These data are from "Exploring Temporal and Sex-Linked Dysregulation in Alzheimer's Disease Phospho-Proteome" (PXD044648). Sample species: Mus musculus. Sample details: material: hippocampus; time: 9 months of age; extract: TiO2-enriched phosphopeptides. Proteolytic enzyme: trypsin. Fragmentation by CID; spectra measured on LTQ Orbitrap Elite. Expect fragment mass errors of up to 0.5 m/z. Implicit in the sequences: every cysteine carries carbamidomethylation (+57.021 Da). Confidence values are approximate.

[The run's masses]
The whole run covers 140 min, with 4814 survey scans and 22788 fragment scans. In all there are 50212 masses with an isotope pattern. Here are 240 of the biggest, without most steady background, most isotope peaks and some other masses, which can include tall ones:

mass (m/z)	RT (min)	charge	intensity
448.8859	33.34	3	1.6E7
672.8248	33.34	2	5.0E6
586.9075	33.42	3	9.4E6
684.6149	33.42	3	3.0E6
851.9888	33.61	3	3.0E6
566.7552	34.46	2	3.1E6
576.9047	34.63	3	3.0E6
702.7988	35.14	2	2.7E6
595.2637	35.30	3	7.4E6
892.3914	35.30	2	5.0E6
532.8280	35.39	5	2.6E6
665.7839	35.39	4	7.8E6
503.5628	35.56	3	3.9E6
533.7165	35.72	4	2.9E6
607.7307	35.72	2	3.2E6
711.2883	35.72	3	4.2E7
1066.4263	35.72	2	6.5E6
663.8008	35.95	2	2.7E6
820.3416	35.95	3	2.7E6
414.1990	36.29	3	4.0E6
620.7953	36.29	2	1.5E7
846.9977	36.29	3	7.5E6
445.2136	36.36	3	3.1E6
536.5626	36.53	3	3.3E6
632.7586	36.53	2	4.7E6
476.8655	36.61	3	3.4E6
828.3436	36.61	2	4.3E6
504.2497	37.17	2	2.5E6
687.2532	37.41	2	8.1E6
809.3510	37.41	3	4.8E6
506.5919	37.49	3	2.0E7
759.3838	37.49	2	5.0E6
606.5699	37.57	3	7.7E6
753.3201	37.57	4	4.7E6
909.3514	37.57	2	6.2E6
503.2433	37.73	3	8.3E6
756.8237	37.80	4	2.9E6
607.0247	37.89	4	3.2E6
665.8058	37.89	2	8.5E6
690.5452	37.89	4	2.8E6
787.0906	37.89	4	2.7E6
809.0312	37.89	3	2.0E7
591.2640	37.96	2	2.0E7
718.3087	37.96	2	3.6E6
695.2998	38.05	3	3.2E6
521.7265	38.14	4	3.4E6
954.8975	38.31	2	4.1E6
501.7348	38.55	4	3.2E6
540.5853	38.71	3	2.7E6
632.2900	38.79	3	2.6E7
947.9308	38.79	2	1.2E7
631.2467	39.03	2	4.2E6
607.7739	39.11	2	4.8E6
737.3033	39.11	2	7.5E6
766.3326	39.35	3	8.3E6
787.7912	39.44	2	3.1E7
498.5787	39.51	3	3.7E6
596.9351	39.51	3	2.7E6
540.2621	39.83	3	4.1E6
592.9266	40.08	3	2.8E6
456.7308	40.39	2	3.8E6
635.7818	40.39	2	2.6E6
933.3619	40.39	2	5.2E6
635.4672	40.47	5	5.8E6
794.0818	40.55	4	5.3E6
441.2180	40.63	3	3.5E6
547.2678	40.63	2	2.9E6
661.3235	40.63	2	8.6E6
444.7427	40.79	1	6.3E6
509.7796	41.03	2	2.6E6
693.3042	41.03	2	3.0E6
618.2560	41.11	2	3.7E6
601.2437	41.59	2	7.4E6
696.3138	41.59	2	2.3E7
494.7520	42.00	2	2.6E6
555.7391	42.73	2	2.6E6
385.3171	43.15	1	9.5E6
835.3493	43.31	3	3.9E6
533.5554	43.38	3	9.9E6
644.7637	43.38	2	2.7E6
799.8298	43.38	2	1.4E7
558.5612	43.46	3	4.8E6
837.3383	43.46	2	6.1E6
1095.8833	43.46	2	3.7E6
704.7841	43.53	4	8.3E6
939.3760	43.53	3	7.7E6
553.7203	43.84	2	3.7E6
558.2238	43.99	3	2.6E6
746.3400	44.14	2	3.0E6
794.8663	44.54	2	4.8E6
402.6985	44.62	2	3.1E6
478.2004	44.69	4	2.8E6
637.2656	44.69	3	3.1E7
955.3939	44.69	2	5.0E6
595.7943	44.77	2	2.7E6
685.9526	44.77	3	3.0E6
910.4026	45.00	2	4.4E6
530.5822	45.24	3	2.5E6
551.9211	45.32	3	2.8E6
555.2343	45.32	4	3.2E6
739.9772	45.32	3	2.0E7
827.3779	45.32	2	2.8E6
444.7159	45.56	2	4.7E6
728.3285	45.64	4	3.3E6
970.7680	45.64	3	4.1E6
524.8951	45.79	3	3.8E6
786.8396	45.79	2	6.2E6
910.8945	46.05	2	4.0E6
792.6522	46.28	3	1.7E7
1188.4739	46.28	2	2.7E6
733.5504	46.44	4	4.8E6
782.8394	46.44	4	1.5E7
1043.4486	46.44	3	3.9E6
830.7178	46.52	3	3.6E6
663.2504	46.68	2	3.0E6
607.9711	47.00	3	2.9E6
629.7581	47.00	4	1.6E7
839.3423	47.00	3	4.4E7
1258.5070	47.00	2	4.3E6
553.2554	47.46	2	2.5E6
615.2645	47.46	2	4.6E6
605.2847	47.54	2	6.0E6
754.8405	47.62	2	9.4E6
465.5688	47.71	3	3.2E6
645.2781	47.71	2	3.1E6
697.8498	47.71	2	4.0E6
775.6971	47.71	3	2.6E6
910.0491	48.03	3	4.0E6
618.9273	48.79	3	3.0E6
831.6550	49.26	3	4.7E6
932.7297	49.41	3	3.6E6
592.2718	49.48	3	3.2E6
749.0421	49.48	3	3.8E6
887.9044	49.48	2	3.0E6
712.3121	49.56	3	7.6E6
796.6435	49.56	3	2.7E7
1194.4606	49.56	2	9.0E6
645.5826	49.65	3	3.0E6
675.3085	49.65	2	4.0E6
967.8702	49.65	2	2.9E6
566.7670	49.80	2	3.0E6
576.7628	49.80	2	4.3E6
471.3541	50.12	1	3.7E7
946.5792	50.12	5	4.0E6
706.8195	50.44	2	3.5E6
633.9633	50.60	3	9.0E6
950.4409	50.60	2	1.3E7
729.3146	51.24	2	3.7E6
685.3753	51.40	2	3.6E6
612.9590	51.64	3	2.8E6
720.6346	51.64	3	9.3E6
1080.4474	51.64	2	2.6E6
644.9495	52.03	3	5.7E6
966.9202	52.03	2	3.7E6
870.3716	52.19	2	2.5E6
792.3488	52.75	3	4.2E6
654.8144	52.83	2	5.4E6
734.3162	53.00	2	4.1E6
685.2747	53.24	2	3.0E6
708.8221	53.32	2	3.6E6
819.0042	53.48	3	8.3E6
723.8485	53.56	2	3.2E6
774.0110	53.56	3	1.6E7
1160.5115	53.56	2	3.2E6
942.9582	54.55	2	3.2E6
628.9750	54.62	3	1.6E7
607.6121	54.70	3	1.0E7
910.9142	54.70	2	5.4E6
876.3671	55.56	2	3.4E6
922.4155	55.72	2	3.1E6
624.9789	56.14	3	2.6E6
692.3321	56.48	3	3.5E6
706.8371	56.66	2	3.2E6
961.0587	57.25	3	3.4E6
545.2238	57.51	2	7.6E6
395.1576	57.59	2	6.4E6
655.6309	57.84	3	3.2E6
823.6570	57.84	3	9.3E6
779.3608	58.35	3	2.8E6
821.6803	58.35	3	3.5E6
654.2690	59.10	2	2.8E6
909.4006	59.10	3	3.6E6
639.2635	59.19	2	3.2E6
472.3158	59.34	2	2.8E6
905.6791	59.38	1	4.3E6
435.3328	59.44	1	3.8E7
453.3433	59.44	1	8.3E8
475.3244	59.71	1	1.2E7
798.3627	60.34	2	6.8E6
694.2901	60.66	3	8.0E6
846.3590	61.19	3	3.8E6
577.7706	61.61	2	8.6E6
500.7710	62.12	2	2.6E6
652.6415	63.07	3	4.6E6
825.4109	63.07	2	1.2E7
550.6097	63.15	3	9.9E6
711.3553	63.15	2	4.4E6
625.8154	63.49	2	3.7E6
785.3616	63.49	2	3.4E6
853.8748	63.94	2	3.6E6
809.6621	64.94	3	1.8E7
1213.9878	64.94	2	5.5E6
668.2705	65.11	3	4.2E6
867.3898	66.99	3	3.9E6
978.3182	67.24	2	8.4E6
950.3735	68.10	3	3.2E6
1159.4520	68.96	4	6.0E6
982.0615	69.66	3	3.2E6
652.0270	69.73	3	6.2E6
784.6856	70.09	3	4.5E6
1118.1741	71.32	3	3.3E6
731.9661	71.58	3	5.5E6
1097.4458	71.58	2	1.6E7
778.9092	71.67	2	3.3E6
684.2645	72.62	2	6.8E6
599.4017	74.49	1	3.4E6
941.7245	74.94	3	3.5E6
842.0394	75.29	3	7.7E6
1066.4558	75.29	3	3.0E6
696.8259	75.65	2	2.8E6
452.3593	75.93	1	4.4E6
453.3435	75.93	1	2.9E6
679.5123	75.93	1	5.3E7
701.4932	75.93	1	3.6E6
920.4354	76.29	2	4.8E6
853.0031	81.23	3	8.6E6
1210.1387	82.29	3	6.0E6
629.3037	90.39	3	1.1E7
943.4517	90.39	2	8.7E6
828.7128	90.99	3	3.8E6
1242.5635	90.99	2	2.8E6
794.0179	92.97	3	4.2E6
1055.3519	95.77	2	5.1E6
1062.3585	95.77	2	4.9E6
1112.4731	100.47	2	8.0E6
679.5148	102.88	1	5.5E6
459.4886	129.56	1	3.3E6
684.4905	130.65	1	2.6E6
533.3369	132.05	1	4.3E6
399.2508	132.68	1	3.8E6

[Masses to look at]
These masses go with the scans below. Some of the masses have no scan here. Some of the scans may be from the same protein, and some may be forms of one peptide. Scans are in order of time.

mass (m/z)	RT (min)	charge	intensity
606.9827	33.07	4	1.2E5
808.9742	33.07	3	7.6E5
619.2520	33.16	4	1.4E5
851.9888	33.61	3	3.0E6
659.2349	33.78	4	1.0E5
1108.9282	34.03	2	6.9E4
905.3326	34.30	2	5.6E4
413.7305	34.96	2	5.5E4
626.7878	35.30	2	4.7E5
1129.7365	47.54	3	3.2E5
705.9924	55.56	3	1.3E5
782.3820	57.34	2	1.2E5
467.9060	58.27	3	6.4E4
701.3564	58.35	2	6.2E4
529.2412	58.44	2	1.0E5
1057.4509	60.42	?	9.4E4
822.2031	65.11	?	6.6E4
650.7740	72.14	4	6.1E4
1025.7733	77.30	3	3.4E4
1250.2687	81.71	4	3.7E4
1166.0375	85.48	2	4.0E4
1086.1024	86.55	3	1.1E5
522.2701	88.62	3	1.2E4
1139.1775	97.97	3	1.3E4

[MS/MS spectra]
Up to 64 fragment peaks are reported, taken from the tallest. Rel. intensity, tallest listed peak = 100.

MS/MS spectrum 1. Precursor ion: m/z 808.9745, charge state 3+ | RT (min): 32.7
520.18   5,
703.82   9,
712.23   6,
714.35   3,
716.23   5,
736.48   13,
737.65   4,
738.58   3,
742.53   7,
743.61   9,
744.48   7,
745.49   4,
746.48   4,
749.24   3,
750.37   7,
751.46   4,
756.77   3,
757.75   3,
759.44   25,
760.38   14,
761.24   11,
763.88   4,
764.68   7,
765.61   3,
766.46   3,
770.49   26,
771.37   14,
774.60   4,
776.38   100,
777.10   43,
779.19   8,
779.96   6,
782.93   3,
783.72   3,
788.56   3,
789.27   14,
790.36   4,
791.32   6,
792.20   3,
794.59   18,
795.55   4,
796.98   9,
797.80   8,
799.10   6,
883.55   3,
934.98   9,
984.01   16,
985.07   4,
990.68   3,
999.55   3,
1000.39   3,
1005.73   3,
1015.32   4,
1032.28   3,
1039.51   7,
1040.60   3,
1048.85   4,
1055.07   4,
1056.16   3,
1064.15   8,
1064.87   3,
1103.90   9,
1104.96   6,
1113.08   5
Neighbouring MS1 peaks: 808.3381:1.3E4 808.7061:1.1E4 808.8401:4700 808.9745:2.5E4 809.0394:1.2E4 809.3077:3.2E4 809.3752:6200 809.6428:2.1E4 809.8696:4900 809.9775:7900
Ion assignments:
- y17++, 984.01
- y14-H3PO4++, 794.59
- y17-H3PO4++, 934.98
- y19-H3PO4++, 1064.15
- y19-H2O++, 1103.90
- precursor-H3PO4+++, 776.38
First choice: AEEEGGS[Phospho]EEEGSDRS[Phospho]PQESKK - 0.80; or AEEEGGSEEEGS[Phospho]DRS[Phospho]PQESKK - 0.05; or AEEEGGS[Phospho]EEEGSDRSPQES[Phospho]KK - 0.05
Same sequence; the site is what is uncertain.

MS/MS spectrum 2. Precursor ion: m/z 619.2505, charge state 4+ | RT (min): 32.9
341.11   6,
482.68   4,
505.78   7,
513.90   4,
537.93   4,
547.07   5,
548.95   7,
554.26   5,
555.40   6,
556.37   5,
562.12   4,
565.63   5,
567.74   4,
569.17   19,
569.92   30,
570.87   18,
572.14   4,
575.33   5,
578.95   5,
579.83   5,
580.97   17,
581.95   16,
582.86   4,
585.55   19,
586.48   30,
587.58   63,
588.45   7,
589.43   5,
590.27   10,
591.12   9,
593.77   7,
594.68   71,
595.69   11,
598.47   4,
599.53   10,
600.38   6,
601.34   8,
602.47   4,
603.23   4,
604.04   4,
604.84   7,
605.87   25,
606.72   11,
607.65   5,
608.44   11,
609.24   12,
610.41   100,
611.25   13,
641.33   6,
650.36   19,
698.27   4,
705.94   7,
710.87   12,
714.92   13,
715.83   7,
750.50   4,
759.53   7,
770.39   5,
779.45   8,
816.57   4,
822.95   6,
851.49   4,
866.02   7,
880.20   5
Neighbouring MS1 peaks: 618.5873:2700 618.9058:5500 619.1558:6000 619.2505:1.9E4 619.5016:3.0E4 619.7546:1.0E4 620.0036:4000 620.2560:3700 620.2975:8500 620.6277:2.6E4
Ion assignments:
- y11++, 650.36
- y12++ +E, 714.92
- y11-H3PO4++, 601.34
- b5-H2O, 569.17
- precursor-H3PO4++++, 594.68
First choice: EKAEEEGGSEEEGSDRS[Phospho]PQESK - 0.55; or EKAEEEGGSEEEGSDRSPQES[Phospho]K - 0.20; or EKAEEEGGSEEEGS[Phospho]DRSPQESK - 0.10
Same sequence; the site is what is uncertain.

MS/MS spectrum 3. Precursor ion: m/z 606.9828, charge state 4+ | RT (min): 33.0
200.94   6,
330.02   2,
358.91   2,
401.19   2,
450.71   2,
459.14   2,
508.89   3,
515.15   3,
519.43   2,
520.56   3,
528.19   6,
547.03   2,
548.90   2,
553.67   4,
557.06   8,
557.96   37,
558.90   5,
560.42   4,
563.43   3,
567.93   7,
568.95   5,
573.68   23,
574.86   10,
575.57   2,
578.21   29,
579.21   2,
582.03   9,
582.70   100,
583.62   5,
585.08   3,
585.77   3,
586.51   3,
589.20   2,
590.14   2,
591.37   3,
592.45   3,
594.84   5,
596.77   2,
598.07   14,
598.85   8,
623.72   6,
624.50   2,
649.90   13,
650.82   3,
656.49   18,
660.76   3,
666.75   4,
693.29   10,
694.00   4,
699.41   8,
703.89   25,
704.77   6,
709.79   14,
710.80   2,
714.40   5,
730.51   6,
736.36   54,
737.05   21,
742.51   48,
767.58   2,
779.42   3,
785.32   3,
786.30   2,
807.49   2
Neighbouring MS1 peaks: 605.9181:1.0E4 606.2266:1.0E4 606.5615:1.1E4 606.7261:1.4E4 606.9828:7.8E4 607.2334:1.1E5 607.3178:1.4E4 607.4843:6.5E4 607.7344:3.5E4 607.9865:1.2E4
Ion assignments:
- y9++, 578.21
- y11++ +GS, 649.90
- y12++ +E, 714.40
- y17+++, 656.49
- y19+++ +EE, 742.51
- b3 +AEE, 330.02
- b4 +E, 459.14
- y19-H3PO4+++, 709.79
- y6-NH3 or y18+++, 699.41
- precursor-H3PO4++++, 582.70
First choice: AEEEGGS[Phospho]EEEGSDRS[Phospho]PQESKK - 0.65; or AEEEGGS[Phospho]EEEGSDRSPQES[Phospho]KK - 0.20; or AEEEGGS[Phospho]EEEGS[Phospho]DRSPQESKK - 0.10
Same sequence; the site is what is uncertain.

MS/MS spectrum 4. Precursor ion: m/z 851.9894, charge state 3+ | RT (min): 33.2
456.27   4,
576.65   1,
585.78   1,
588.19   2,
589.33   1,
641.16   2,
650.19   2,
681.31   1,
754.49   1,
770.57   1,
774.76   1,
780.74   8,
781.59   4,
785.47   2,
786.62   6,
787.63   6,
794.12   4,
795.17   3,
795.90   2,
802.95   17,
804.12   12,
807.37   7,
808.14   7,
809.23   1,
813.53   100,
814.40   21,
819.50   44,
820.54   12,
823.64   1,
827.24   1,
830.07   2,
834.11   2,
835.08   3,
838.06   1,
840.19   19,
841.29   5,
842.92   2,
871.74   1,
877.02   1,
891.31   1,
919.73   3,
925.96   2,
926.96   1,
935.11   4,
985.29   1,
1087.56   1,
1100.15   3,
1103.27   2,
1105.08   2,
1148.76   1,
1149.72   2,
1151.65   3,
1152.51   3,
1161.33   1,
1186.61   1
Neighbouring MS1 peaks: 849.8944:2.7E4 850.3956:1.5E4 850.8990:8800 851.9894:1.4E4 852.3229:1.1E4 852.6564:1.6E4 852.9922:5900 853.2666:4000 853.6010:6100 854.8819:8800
Ion assignments:
- y7++, 456.27
- y16++, 919.73
- y10-H3PO4, 1152.51
- y20-H3PO4++, 1100.15
- b17-H3PO4++, 935.11
- y7-H3PO4 or b15-H2O++, 813.53
First choice: EKAEEEGGSEEEGS[Phospho]DRS[Phospho]PQESK - 0.45; or EKAEEEGGSEEEGSDRS[Phospho]PQES[Phospho]K - 0.30; or EKAEEEGGSEEEGS[Phospho]DRSPQES[Phospho]K - 0.10; or EKAEEEGGS[Phospho]EEEGSDRS[Phospho]PQESK - 0.10
Same sequence; the site is what is uncertain.

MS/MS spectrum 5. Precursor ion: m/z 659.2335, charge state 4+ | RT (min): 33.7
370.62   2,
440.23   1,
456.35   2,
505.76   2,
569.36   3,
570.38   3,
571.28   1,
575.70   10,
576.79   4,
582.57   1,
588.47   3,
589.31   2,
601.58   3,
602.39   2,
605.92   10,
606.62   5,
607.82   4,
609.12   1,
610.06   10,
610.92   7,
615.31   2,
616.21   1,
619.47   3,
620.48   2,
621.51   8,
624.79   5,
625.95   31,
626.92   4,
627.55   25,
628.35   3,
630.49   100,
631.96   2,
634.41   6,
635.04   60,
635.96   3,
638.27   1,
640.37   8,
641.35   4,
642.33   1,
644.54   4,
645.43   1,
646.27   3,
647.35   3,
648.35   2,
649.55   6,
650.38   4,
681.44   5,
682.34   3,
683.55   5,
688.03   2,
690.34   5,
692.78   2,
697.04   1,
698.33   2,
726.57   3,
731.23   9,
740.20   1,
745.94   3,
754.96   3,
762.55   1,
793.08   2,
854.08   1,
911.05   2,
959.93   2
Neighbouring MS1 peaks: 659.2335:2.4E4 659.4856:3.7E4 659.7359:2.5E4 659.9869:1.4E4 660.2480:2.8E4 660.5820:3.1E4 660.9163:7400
Ion assignments:
- y10++, 625.95
- y11++ +E, 690.34
- y12++ +E, 754.96
- y16++, 959.93
- y16+++, 640.37
- b19+++, 731.23
- b6-H2O, 698.33
- precursor-H3PO4++++, 635.04
First choice: EKAEEEGGS[Phospho]EEEGSDRS[Phospho]PQES[Phospho]K - 0.55; or EKAEEEGGS[Phospho]EEEGS[Phospho]DRS[Phospho]PQESK - 0.30; or EKAEEEGGS[Phospho]EEEGS[Phospho]DRSPQES[Phospho]K - 0.10
Same sequence; the site is what is uncertain.

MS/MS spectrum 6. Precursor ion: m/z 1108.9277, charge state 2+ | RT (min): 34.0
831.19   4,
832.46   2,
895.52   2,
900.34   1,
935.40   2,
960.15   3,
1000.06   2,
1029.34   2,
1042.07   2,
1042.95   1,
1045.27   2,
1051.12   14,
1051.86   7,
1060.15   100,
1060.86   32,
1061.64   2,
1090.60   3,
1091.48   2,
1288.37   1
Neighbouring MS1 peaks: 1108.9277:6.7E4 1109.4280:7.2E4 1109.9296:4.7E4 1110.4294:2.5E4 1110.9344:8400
Ion assignments:
- y10, 1090.60
- y17-H3PO4++, 895.52
- y18-H3PO4++, 960.15
- b9-H3PO4, 900.34
- b10-H3PO4, 1029.34
- b13-H3PO4, 1288.37
- precursor-H3PO4++, 1060.15
- y10 iso1, 1091.48
First choice: AEEEGGS[Phospho]EEEGSDRSPQESK - 0.50; or AEEEGGSEEEGSDRS[Phospho]PQESK - 0.25; or AEEEGGSEEEGS[Phospho]DRSPQESK - 0.10; or AEEEGGSEEEGSDRSPQES[Phospho]K - 0.05
Same sequence; the site is what is uncertain.

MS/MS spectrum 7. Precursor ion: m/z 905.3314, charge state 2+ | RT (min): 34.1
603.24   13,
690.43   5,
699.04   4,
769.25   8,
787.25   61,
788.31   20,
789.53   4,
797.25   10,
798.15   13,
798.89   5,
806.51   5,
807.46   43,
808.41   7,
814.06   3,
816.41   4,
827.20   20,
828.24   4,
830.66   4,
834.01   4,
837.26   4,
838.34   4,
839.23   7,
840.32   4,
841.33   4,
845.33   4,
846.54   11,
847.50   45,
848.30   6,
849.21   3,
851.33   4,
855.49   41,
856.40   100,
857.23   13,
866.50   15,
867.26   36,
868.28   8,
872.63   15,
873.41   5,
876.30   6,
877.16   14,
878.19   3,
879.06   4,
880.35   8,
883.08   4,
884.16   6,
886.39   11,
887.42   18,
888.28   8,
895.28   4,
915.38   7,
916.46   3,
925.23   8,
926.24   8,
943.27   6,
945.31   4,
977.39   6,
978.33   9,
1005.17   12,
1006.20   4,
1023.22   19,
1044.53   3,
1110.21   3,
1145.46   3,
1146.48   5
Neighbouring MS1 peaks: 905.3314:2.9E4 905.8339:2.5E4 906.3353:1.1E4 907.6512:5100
Ion assignments:
- y7, 603.24
- y8 +S, 690.43
- y9 +P, 787.25
- y10 +Q, 915.38
- y11 +E, 1044.53
- y12 +T, 1145.46
- b7, 895.28
- b8 +Q, 1023.22
- y9-H2O, 769.25
- b7-H3PO4, 797.25
- b7-H2O, 877.16
- b8-H3PO4, 925.23
- b8-H2O, 1005.17
- precursor-H3PO4++, 856.40
- y9 iso1, 788.31
- y10 iso1, 916.46
First choice: S[Phospho]QSS[Phospho]DTEQPSPTSGGGK - 0.30; or S[Phospho]QS[Phospho]SDTEQPSPTSGGGK - 0.25; or SQS[Phospho]S[Phospho]DTEQPSPTSGGGK - 0.20; or SQS[Phospho]SDT[Phospho]EQPSPTSGGGK - 0.05
Same sequence; the site is what is uncertain.

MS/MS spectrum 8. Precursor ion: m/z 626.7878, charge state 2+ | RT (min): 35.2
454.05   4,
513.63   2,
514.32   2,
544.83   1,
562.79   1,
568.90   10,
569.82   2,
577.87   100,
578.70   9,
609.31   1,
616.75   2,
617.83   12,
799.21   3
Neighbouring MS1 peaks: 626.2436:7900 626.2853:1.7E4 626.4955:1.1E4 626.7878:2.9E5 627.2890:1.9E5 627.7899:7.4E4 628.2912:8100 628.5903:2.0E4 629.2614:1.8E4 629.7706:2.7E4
Ion assignments: none
First choice: none found

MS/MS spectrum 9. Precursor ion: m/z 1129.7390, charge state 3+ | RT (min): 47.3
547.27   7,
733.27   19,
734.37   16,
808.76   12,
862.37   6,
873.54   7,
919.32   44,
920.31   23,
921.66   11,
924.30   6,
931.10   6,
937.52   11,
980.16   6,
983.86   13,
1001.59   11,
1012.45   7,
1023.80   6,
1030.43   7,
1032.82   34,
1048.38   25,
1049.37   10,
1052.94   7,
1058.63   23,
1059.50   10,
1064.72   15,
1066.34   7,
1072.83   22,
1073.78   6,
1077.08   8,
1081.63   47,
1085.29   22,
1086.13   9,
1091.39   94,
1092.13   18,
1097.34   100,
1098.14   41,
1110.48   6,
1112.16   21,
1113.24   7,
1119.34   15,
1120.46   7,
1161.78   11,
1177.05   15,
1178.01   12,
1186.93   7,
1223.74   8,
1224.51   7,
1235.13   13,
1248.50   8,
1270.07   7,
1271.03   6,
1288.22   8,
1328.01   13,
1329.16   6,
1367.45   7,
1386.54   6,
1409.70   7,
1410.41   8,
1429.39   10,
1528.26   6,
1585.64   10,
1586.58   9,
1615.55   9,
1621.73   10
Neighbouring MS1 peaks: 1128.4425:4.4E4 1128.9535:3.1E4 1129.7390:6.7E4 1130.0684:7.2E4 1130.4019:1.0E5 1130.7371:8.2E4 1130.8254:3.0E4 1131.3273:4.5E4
Ion assignments:
- y5, 547.27
- y7 +GE, 733.27
- y8 +E, 862.37
- y9 +G, 919.32
- y10 +E, 1048.38
- y11 +A, 1119.34
- y12 +E, 1248.50
- y13 +T[Phospho], 1429.39
- y15 +GE, 1615.55
- y15++, 808.76
- y17++ +EE, 937.52
- y19++ +EE, 1066.34
- y22++ +GEQ, 1223.74
- y23++ +E, 1288.22
- y25++ +KD, 1409.70
- b21++, 1235.13
- b23++ +GE, 1328.01
- b28++, 1585.64
- y20-H3PO4++, 1081.63
- b8-H2O, 924.30
- b12-H2O, 1367.45
- b17-H3PO4++, 931.10
- b20-NH3++ or b20-H2O++, 1161.78
- precursor-H3PO4+++, 1097.34
- y9 iso1, 920.31
- y10 iso1, 1049.37
- y11 iso1, 1120.46
First choice: EGS[Phospho]SEKDEGEQEEEEGET[Phospho]EAEGEGEEAEAK - 0.50; or EGSS[Phospho]EKDEGEQEEEEGET[Phospho]EAEGEGEEAEAK - 0.40; or EGS[Phospho]S[Phospho]EKDEGEQEEEEGETEAEGEGEEAEAK - 0.10
Same sequence; the site is what is uncertain.

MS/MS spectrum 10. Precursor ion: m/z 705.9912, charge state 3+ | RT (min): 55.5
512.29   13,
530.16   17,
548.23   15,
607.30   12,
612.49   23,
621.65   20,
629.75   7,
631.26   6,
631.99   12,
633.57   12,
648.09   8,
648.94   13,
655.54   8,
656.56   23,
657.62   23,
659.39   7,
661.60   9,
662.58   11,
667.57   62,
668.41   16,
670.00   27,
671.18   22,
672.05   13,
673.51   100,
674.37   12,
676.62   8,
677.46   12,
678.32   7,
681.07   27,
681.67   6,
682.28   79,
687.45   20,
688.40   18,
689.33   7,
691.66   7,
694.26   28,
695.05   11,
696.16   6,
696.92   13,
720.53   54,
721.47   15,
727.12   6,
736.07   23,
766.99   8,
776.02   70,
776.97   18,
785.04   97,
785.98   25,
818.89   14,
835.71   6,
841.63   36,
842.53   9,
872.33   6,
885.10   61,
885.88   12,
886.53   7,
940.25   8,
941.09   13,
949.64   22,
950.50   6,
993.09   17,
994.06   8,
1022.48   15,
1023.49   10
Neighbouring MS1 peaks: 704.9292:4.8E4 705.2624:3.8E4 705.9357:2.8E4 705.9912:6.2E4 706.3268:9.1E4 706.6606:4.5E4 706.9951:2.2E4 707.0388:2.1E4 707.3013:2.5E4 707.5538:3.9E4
Ion assignments:
- y11++, 612.49
- y12++ +D, 670.00
- y13++ +T, 720.53
- y14++ +E, 785.04
- y16++ +SL, 885.10
- y17++ +E, 949.64
- y18++ +S, 993.09
- b5, 548.23
- b6-H2O, 659.39
- y15++ or y7, 841.63
- precursor-H3PO4+++, 673.51
First choice: MSESLETDPAITAAKQS[Phospho]TR - 0.40; or MSESLETDPAIT[Phospho]AAKQSTR - 0.25; or MSESLET[Phospho]DPAITAAKQSTR - 0.15; or MSESLETDPAITAAKQST[Phospho]R - 0.15
Same sequence; the site is what is uncertain.

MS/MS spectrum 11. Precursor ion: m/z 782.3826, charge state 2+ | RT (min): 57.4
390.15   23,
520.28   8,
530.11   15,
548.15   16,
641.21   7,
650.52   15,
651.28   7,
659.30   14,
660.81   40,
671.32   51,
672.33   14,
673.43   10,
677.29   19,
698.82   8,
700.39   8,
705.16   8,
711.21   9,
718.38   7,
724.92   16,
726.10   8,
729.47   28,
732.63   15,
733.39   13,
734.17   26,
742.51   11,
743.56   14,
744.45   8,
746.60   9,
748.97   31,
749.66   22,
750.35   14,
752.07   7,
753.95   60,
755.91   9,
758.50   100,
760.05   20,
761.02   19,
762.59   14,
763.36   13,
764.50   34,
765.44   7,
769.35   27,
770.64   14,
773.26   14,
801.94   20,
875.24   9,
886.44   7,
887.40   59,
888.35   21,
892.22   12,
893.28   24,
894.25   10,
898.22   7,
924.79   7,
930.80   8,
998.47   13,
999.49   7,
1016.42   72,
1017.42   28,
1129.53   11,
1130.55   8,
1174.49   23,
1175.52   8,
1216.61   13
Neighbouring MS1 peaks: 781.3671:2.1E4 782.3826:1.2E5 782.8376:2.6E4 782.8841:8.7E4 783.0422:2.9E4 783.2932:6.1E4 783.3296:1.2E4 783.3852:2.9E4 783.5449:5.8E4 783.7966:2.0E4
Ion assignments:
- y4, 390.15
- y7 +PAI, 671.32
- y9 +TD, 887.40
- y10 +E, 1016.42
- y11 +L, 1129.53
- y12 +S, 1216.61
- b5, 548.15
- b6 +E, 677.29
- b8 +TD, 893.28
- b11 +PAI, 1174.49
- y8-NH3, 769.35
- y10-H2O, 998.47
- b5-H2O, 530.11
- b8-H2O, 875.24
- precursor-H2O++, 773.26
- y7 iso1, 672.33
- y9 iso1, 888.35
- b8 iso1, 894.25
- y10 iso1, 1017.42
- y11 iso1, 1130.55
- b11 iso1, 1175.52
First choice: MSESLETDPAITAAK - 0.99

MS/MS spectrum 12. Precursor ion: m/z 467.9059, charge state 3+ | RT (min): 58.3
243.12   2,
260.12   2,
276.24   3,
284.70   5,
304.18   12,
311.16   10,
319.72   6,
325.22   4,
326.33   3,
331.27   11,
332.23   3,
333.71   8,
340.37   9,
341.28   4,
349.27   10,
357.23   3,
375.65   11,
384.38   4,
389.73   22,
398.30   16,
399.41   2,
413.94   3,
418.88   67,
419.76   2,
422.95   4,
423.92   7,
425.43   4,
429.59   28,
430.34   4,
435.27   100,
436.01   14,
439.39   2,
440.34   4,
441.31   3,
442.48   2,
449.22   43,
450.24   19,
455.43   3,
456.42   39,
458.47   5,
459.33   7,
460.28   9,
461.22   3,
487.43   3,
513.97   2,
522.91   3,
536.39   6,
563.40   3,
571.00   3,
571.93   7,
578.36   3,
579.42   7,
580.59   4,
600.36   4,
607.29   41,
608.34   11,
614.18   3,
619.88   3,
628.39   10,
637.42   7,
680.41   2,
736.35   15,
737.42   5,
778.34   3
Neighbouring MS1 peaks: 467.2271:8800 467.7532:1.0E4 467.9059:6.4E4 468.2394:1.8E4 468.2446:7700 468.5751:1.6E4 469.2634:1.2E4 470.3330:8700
Ion assignments:
- y2 +LK, 260.12
- y3 +A, 331.27
- y4 +E, 460.28
- y5 +F, 607.29
- y5++, 304.18
- y6 +E, 736.35
- b6++, 398.30
- b5-H3PO4++, 284.70
- b6-H3PO4++, 349.27
- b9-H3PO4++, 522.91
- b10-H3PO4++, 579.42
- b10++ or y10-H2O++, 628.39
- precursor-H3PO4+++, 435.27
- y4 iso1, 461.22
- y5 iso1, 608.34
- y6 iso1, 737.42
First choice: KKS[Phospho]ELEFEALK - 0.99

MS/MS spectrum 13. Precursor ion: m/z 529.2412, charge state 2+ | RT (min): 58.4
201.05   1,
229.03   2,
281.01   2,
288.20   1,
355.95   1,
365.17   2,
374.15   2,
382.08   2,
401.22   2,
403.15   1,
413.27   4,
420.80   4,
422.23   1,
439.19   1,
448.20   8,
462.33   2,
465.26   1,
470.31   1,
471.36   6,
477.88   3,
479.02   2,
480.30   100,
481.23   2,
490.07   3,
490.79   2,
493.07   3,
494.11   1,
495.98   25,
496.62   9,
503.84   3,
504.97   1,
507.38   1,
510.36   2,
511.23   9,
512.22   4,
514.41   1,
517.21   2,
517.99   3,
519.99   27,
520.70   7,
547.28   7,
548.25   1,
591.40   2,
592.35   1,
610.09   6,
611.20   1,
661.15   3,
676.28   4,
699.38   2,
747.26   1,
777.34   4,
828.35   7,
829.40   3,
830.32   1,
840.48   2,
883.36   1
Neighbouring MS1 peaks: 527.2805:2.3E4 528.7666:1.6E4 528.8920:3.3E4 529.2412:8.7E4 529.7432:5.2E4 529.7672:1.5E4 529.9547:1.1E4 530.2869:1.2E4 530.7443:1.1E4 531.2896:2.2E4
Ion assignments:
- y3 +CLR, 448.20
- y4 +V, 547.28
- y5 +E, 676.28
- y6 +T, 777.34
- b3 +S[Phospho]LT, 382.08
- b4 +E, 511.23
- b5 +V, 610.09
- b4-H3PO4, 413.27
- b4-H2O, 493.07
- b5-H3PO4, 512.22
- precursor-H3PO4++, 480.30
- precursor-H2O++, 519.99
- b4-H2O iso1, 494.11
- y4 iso1, 548.25
- b5 iso1, 611.20
First choice: S[Phospho]LTEVCLR - 0.95

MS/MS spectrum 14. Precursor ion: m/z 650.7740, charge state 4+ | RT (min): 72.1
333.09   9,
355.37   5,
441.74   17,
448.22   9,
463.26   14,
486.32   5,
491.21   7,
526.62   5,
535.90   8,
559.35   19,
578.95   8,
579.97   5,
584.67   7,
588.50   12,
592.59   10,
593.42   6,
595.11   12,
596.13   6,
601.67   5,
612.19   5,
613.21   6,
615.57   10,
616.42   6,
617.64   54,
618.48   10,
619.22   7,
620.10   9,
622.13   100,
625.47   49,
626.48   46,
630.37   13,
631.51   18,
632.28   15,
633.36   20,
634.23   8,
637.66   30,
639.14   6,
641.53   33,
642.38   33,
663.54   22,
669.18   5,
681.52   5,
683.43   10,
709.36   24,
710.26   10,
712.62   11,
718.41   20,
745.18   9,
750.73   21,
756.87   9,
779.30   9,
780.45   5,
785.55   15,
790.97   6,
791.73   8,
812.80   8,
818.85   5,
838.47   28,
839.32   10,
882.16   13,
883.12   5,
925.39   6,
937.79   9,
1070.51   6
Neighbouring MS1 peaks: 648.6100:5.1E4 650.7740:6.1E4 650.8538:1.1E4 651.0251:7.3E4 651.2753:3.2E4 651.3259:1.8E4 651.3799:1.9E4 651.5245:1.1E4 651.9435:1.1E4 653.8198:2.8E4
Ion assignments:
- y2 +WK, 333.09
- y3 +D, 448.22
- y4 +F, 595.11
- y5 +N, 709.36
- y5++, 355.37
- y7 +SE, 925.39
- y7++, 463.26
- b15++, 882.16
- b15+++, 588.50
- b16+++ +E, 631.51
- b19+++ +NFD, 756.87
- b12-H3PO4++, 683.43
- y6 or b14++, 838.47
- y4 iso1, 596.13
- y5 iso1, 710.26
First choice: DLQRPDSEHAFS[Phospho]PDSENFDWK - 0.65; or DLQRPDS[Phospho]EHAFSPDSENFDWK - 0.30
Same sequence; the site is what is uncertain.

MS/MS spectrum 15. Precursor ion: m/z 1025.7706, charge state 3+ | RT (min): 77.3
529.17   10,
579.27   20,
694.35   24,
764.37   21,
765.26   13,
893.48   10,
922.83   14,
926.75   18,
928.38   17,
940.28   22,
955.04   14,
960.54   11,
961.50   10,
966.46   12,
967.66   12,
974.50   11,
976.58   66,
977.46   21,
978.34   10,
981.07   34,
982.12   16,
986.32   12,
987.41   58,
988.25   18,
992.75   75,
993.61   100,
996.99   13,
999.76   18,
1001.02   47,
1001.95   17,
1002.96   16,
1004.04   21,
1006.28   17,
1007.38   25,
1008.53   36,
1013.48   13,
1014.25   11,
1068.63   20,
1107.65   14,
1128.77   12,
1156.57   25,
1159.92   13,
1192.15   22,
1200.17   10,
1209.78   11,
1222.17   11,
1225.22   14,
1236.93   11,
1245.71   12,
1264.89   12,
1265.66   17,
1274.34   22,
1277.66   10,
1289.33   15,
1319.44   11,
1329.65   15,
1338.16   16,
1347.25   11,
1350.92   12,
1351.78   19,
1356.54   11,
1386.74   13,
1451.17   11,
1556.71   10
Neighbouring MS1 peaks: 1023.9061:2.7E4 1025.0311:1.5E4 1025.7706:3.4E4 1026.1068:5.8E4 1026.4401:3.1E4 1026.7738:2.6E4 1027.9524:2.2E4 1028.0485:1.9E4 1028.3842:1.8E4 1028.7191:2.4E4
Ion assignments:
- y5, 579.27
- y7 +AN, 764.37
- y8 +E, 893.48
- y12, 1319.44
- y20++, 1068.63
- y24++, 1245.71
- y25++ +G, 1274.34
- y26++ +Q, 1338.16
- b5, 529.17
- b10, 940.28
- b14, 1356.54
- b16 +LS, 1556.71
- b23++, 1156.57
- b24++ +A, 1192.15
- b26++ +NG, 1277.66
- b27++ +F, 1350.92
- b28++ +A, 1386.74
- b29++ +E, 1451.17
- y25-H3PO4++, 1225.22
- y26-H3PO4++, 1289.33
- b21-H3PO4++, 999.76
- b23-H3PO4++, 1107.65
- b25-H3PO4++, 1200.17
- precursor-H3PO4+++, 993.61
- y7 iso1, 765.26
First choice: ESLAQGPDAATADELSSLGS[Phospho]DSEANGFAER - 0.35; or ESLAQGPDAATADELSSLGSDS[Phospho]EANGFAER - 0.30; or ESLAQGPDAATADELSS[Phospho]LGSDSEANGFAER - 0.20
Same sequence; the site is what is uncertain.

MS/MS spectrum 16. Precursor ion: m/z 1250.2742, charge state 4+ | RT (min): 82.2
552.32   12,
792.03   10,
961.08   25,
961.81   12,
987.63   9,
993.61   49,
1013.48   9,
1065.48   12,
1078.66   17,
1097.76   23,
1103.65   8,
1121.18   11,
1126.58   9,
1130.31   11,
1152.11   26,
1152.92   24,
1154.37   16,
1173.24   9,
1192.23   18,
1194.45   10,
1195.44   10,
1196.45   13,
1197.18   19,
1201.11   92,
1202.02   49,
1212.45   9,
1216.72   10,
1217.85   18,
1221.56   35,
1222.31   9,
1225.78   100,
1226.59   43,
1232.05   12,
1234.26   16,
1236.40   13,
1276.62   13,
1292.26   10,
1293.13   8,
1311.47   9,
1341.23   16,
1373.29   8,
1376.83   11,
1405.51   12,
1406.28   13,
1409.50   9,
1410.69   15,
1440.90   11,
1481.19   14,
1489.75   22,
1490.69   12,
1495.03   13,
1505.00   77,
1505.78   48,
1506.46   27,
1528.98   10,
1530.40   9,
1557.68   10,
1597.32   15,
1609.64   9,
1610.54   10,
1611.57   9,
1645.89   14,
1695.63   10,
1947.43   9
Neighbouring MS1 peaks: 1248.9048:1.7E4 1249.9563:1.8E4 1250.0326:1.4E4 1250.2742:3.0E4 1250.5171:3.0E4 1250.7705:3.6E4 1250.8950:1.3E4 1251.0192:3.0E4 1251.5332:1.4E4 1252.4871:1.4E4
Ion assignments: none
First choice: none found

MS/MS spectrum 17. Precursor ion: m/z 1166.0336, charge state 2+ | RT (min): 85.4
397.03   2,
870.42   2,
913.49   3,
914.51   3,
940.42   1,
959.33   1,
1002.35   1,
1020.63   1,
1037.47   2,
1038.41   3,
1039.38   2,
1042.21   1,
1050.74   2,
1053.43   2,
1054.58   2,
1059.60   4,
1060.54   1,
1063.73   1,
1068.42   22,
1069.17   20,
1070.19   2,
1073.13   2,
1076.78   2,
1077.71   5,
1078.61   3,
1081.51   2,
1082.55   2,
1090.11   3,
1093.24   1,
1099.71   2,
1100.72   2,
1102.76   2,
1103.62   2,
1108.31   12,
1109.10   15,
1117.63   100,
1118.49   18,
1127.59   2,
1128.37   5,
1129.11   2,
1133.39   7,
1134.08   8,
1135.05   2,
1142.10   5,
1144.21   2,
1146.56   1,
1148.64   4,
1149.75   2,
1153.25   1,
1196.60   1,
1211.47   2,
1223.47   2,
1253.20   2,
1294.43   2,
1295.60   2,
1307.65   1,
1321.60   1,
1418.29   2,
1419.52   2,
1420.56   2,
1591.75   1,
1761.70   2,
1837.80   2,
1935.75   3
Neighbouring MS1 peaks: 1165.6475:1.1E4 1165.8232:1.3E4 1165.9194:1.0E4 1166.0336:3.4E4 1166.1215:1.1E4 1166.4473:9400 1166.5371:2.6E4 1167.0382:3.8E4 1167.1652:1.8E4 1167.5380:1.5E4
Ion assignments:
- y7, 870.42
- y8 +S[Phospho], 1037.47
- b9, 913.49
- y9-H3PO4, 1054.58
- y19-NH3++, 1108.31
- b11-H3PO4, 1081.51
- b12-H3PO4, 1196.60
First choice: VGSVLDSRVS[Phospho]VDS[Phospho]NLFVYSK - 0.45; or VGSVLDSRVS[Phospho]VDSNLFVYS[Phospho]K - 0.25; or VGS[Phospho]VLDSRVSVDS[Phospho]NLFVYSK - 0.05
Same sequence; the site is what is uncertain.

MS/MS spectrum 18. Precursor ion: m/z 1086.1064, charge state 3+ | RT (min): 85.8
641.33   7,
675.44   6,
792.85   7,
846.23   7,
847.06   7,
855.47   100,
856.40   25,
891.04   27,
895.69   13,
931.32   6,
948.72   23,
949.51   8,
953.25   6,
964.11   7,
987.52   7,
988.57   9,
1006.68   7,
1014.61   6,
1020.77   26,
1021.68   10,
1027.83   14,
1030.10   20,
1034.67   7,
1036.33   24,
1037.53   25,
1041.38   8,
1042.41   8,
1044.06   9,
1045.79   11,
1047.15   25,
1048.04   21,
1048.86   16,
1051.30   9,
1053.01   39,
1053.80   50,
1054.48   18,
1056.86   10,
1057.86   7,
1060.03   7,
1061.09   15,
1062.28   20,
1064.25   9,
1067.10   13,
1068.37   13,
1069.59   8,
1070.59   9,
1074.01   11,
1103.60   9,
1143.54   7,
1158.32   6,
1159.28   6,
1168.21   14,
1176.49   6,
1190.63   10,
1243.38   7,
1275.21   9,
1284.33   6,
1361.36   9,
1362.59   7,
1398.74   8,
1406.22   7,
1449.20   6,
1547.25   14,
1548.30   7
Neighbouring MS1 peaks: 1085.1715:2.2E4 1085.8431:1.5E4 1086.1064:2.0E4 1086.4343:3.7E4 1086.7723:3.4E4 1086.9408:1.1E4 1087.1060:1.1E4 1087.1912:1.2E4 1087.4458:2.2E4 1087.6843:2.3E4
Ion assignments:
- y7, 641.33
- y17++, 855.47
- y18++ +A, 891.04
- y19++ +D, 948.72
- y20++ +Y, 1030.10
- y21++ +F, 1103.60
- y22++ +E, 1168.21
- b8, 1051.30
- b10 +FY, 1361.36
- b8-H3PO4, 953.25
- b15-H3PO4++, 895.69
- b18-H3PO4++, 1070.59
- precursor-H3PO4+++, 1053.80
First choice: [Acetyl]-AS[Phospho]ES[Phospho]DTEEFYDAPEDVHLGTGYPVGSPGK - 0.50; or [Acetyl]-ASES[Phospho]DT[Phospho]EEFYDAPEDVHLGTGYPVGSPGK - 0.20; or [Acetyl]-AS[Phospho]ESDT[Phospho]EEFYDAPEDVHLGTGYPVGSPGK - 0.20
Same sequence; the site is what is uncertain.

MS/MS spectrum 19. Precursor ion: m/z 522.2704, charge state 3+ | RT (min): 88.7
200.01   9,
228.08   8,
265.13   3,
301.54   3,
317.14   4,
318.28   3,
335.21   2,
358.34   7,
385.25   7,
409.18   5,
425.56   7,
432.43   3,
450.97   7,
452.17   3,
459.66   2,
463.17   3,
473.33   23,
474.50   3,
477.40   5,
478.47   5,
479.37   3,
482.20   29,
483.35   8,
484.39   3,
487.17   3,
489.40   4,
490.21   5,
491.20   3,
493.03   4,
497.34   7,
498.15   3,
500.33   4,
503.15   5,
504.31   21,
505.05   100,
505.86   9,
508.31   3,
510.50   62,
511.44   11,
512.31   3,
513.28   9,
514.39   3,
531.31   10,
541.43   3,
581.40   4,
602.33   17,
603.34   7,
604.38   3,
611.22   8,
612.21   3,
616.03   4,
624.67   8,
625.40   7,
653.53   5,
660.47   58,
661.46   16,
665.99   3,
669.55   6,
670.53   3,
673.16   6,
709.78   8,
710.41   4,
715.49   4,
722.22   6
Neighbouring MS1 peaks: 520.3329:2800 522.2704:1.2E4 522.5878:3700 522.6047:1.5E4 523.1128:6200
Ion assignments:
- y3 +GLK, 317.14
- y5 +TL, 531.31
- y6 +A, 602.33
- y7 +L, 715.49
- b2 +NL, 228.08
- b9++, 482.20
- b14++, 709.78
- y5-H2O, 513.28
- b9-H2O++, 473.33
- a2, 200.01
- y5-H2O iso1, 514.39
- y6 iso1, 603.34
First choice: NLAS[Phospho]PEGTLATLGLK - 0.65; or NLASPEGT[Phospho]LATLGLK - 0.25
Same sequence; the site is what is uncertain.

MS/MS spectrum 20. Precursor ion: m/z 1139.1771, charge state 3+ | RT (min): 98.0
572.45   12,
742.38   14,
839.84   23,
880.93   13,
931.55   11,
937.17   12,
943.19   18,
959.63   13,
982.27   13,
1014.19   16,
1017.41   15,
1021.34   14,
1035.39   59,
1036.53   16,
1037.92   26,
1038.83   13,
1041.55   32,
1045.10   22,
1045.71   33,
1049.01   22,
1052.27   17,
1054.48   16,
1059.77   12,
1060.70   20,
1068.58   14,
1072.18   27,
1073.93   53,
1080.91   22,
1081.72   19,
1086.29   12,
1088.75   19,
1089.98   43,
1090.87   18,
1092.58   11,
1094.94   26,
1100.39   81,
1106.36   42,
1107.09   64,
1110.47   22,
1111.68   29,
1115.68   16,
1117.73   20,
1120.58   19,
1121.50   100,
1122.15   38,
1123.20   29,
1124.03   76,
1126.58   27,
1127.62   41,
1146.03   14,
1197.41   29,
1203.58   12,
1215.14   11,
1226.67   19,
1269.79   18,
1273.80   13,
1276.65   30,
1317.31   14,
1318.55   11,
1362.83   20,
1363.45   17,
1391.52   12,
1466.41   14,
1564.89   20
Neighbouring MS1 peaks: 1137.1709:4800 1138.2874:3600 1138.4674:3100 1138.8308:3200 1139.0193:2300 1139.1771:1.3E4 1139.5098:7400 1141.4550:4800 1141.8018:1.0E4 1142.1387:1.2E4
Ion assignments:
- y5, 572.45
- y8 +EMV, 931.55
- y12++, 742.38
- y17++, 1049.01
- y18++ +D, 1106.36
- y22++, 1269.79
- b12, 1203.58
First choice: DSSLSQVCSPAADPEEEEPVY[Phospho]IEMVGNILR as its M+1 isotope - 0.60

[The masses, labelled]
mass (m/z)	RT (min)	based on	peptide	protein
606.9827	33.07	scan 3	AEEEGGS[Phospho]EEEGSDRS[Phospho]PQESKK (site uncertain)	Nefm
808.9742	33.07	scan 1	AEEEGGS[Phospho]EEEGSDRS[Phospho]PQESKK (site uncertain)	Nefm
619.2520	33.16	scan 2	EKAEEEGGSEEEGSDRS[Phospho]PQESK (site uncertain)	Nefm
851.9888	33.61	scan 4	EKAEEEGGSEEEGS[Phospho]DRS[Phospho]PQESK (site uncertain)	Nefm
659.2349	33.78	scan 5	EKAEEEGGS[Phospho]EEEGSDRS[Phospho]PQES[Phospho]K (site uncertain)	Nefm
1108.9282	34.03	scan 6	AEEEGGS[Phospho]EEEGSDRSPQESK (site uncertain)	Nefm
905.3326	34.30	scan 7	S[Phospho]QSS[Phospho]DTEQPSPTSGGGK (only a guess)	Eif4b, if the peptide is right
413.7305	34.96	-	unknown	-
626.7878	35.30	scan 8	unknown	-
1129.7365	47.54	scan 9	EGS[Phospho]SEKDEGEQEEEEGET[Phospho]EAEGEGEEAEAK (site uncertain)	Nefm
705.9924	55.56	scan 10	MSESLETDPAITAAKQS[Phospho]TR (site uncertain)	Rab3c
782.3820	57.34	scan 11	MSESLETDPAITAAK	Rab3c
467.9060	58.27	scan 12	KKS[Phospho]ELEFEALK	Wdr44
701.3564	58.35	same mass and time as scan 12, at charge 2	KKS[Phospho]ELEFEALK	Wdr44
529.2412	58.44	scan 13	S[Phospho]LTEVCLR	Prrt3
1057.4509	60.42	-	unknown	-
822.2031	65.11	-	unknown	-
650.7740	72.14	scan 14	DLQRPDSEHAFS[Phospho]PDSENFDWK (site uncertain)	Apc
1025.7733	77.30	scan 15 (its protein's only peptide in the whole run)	ESLAQGPDAATADELSSLGS[Phospho]DSEANGFAER (site uncertain)	Tbc1d10a (rests on one peptide)
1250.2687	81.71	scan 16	unknown	-
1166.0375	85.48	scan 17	VGSVLDSRVS[Phospho]VDS[Phospho]NLFVYSK (only a guess)	Dmxl2, if the peptide is right
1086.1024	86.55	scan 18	[Acetyl]-AS[Phospho]ES[Phospho]DTEEFYDAPEDVHLGTGYPVGSPGK (site uncertain)	Wdr44
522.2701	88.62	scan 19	NLAS[Phospho]PEGTLATLGLK (site uncertain)	Dmxl2
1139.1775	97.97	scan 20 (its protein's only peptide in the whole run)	DSSLSQVCSPAADPEEEEPVY[Phospho]IEMVGNILR as its M+1 isotope (uncertain)	Nyap2, if the peptide is right (rests on one peptide)

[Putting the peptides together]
- Scans 1, 2, 3, 4, 5, 6 and 9: 4 peptides of Neurofilament medium polypeptide (Nefm, P08553). These scans cover residues 548-577 and 707-729 of its 848 residues.
- Scans 10 and 11: 2 peptides of Ras-related protein Rab-3C (Rab3c, P62823). These scans cover residues 195-213 of its 227 residues.
- Scans 12 and 18: 2 peptides of WD repeat-containing protein 44 (Wdr44, Q6NVE8). These scans cover residues 2-30 and 262-272 of its 915 residues.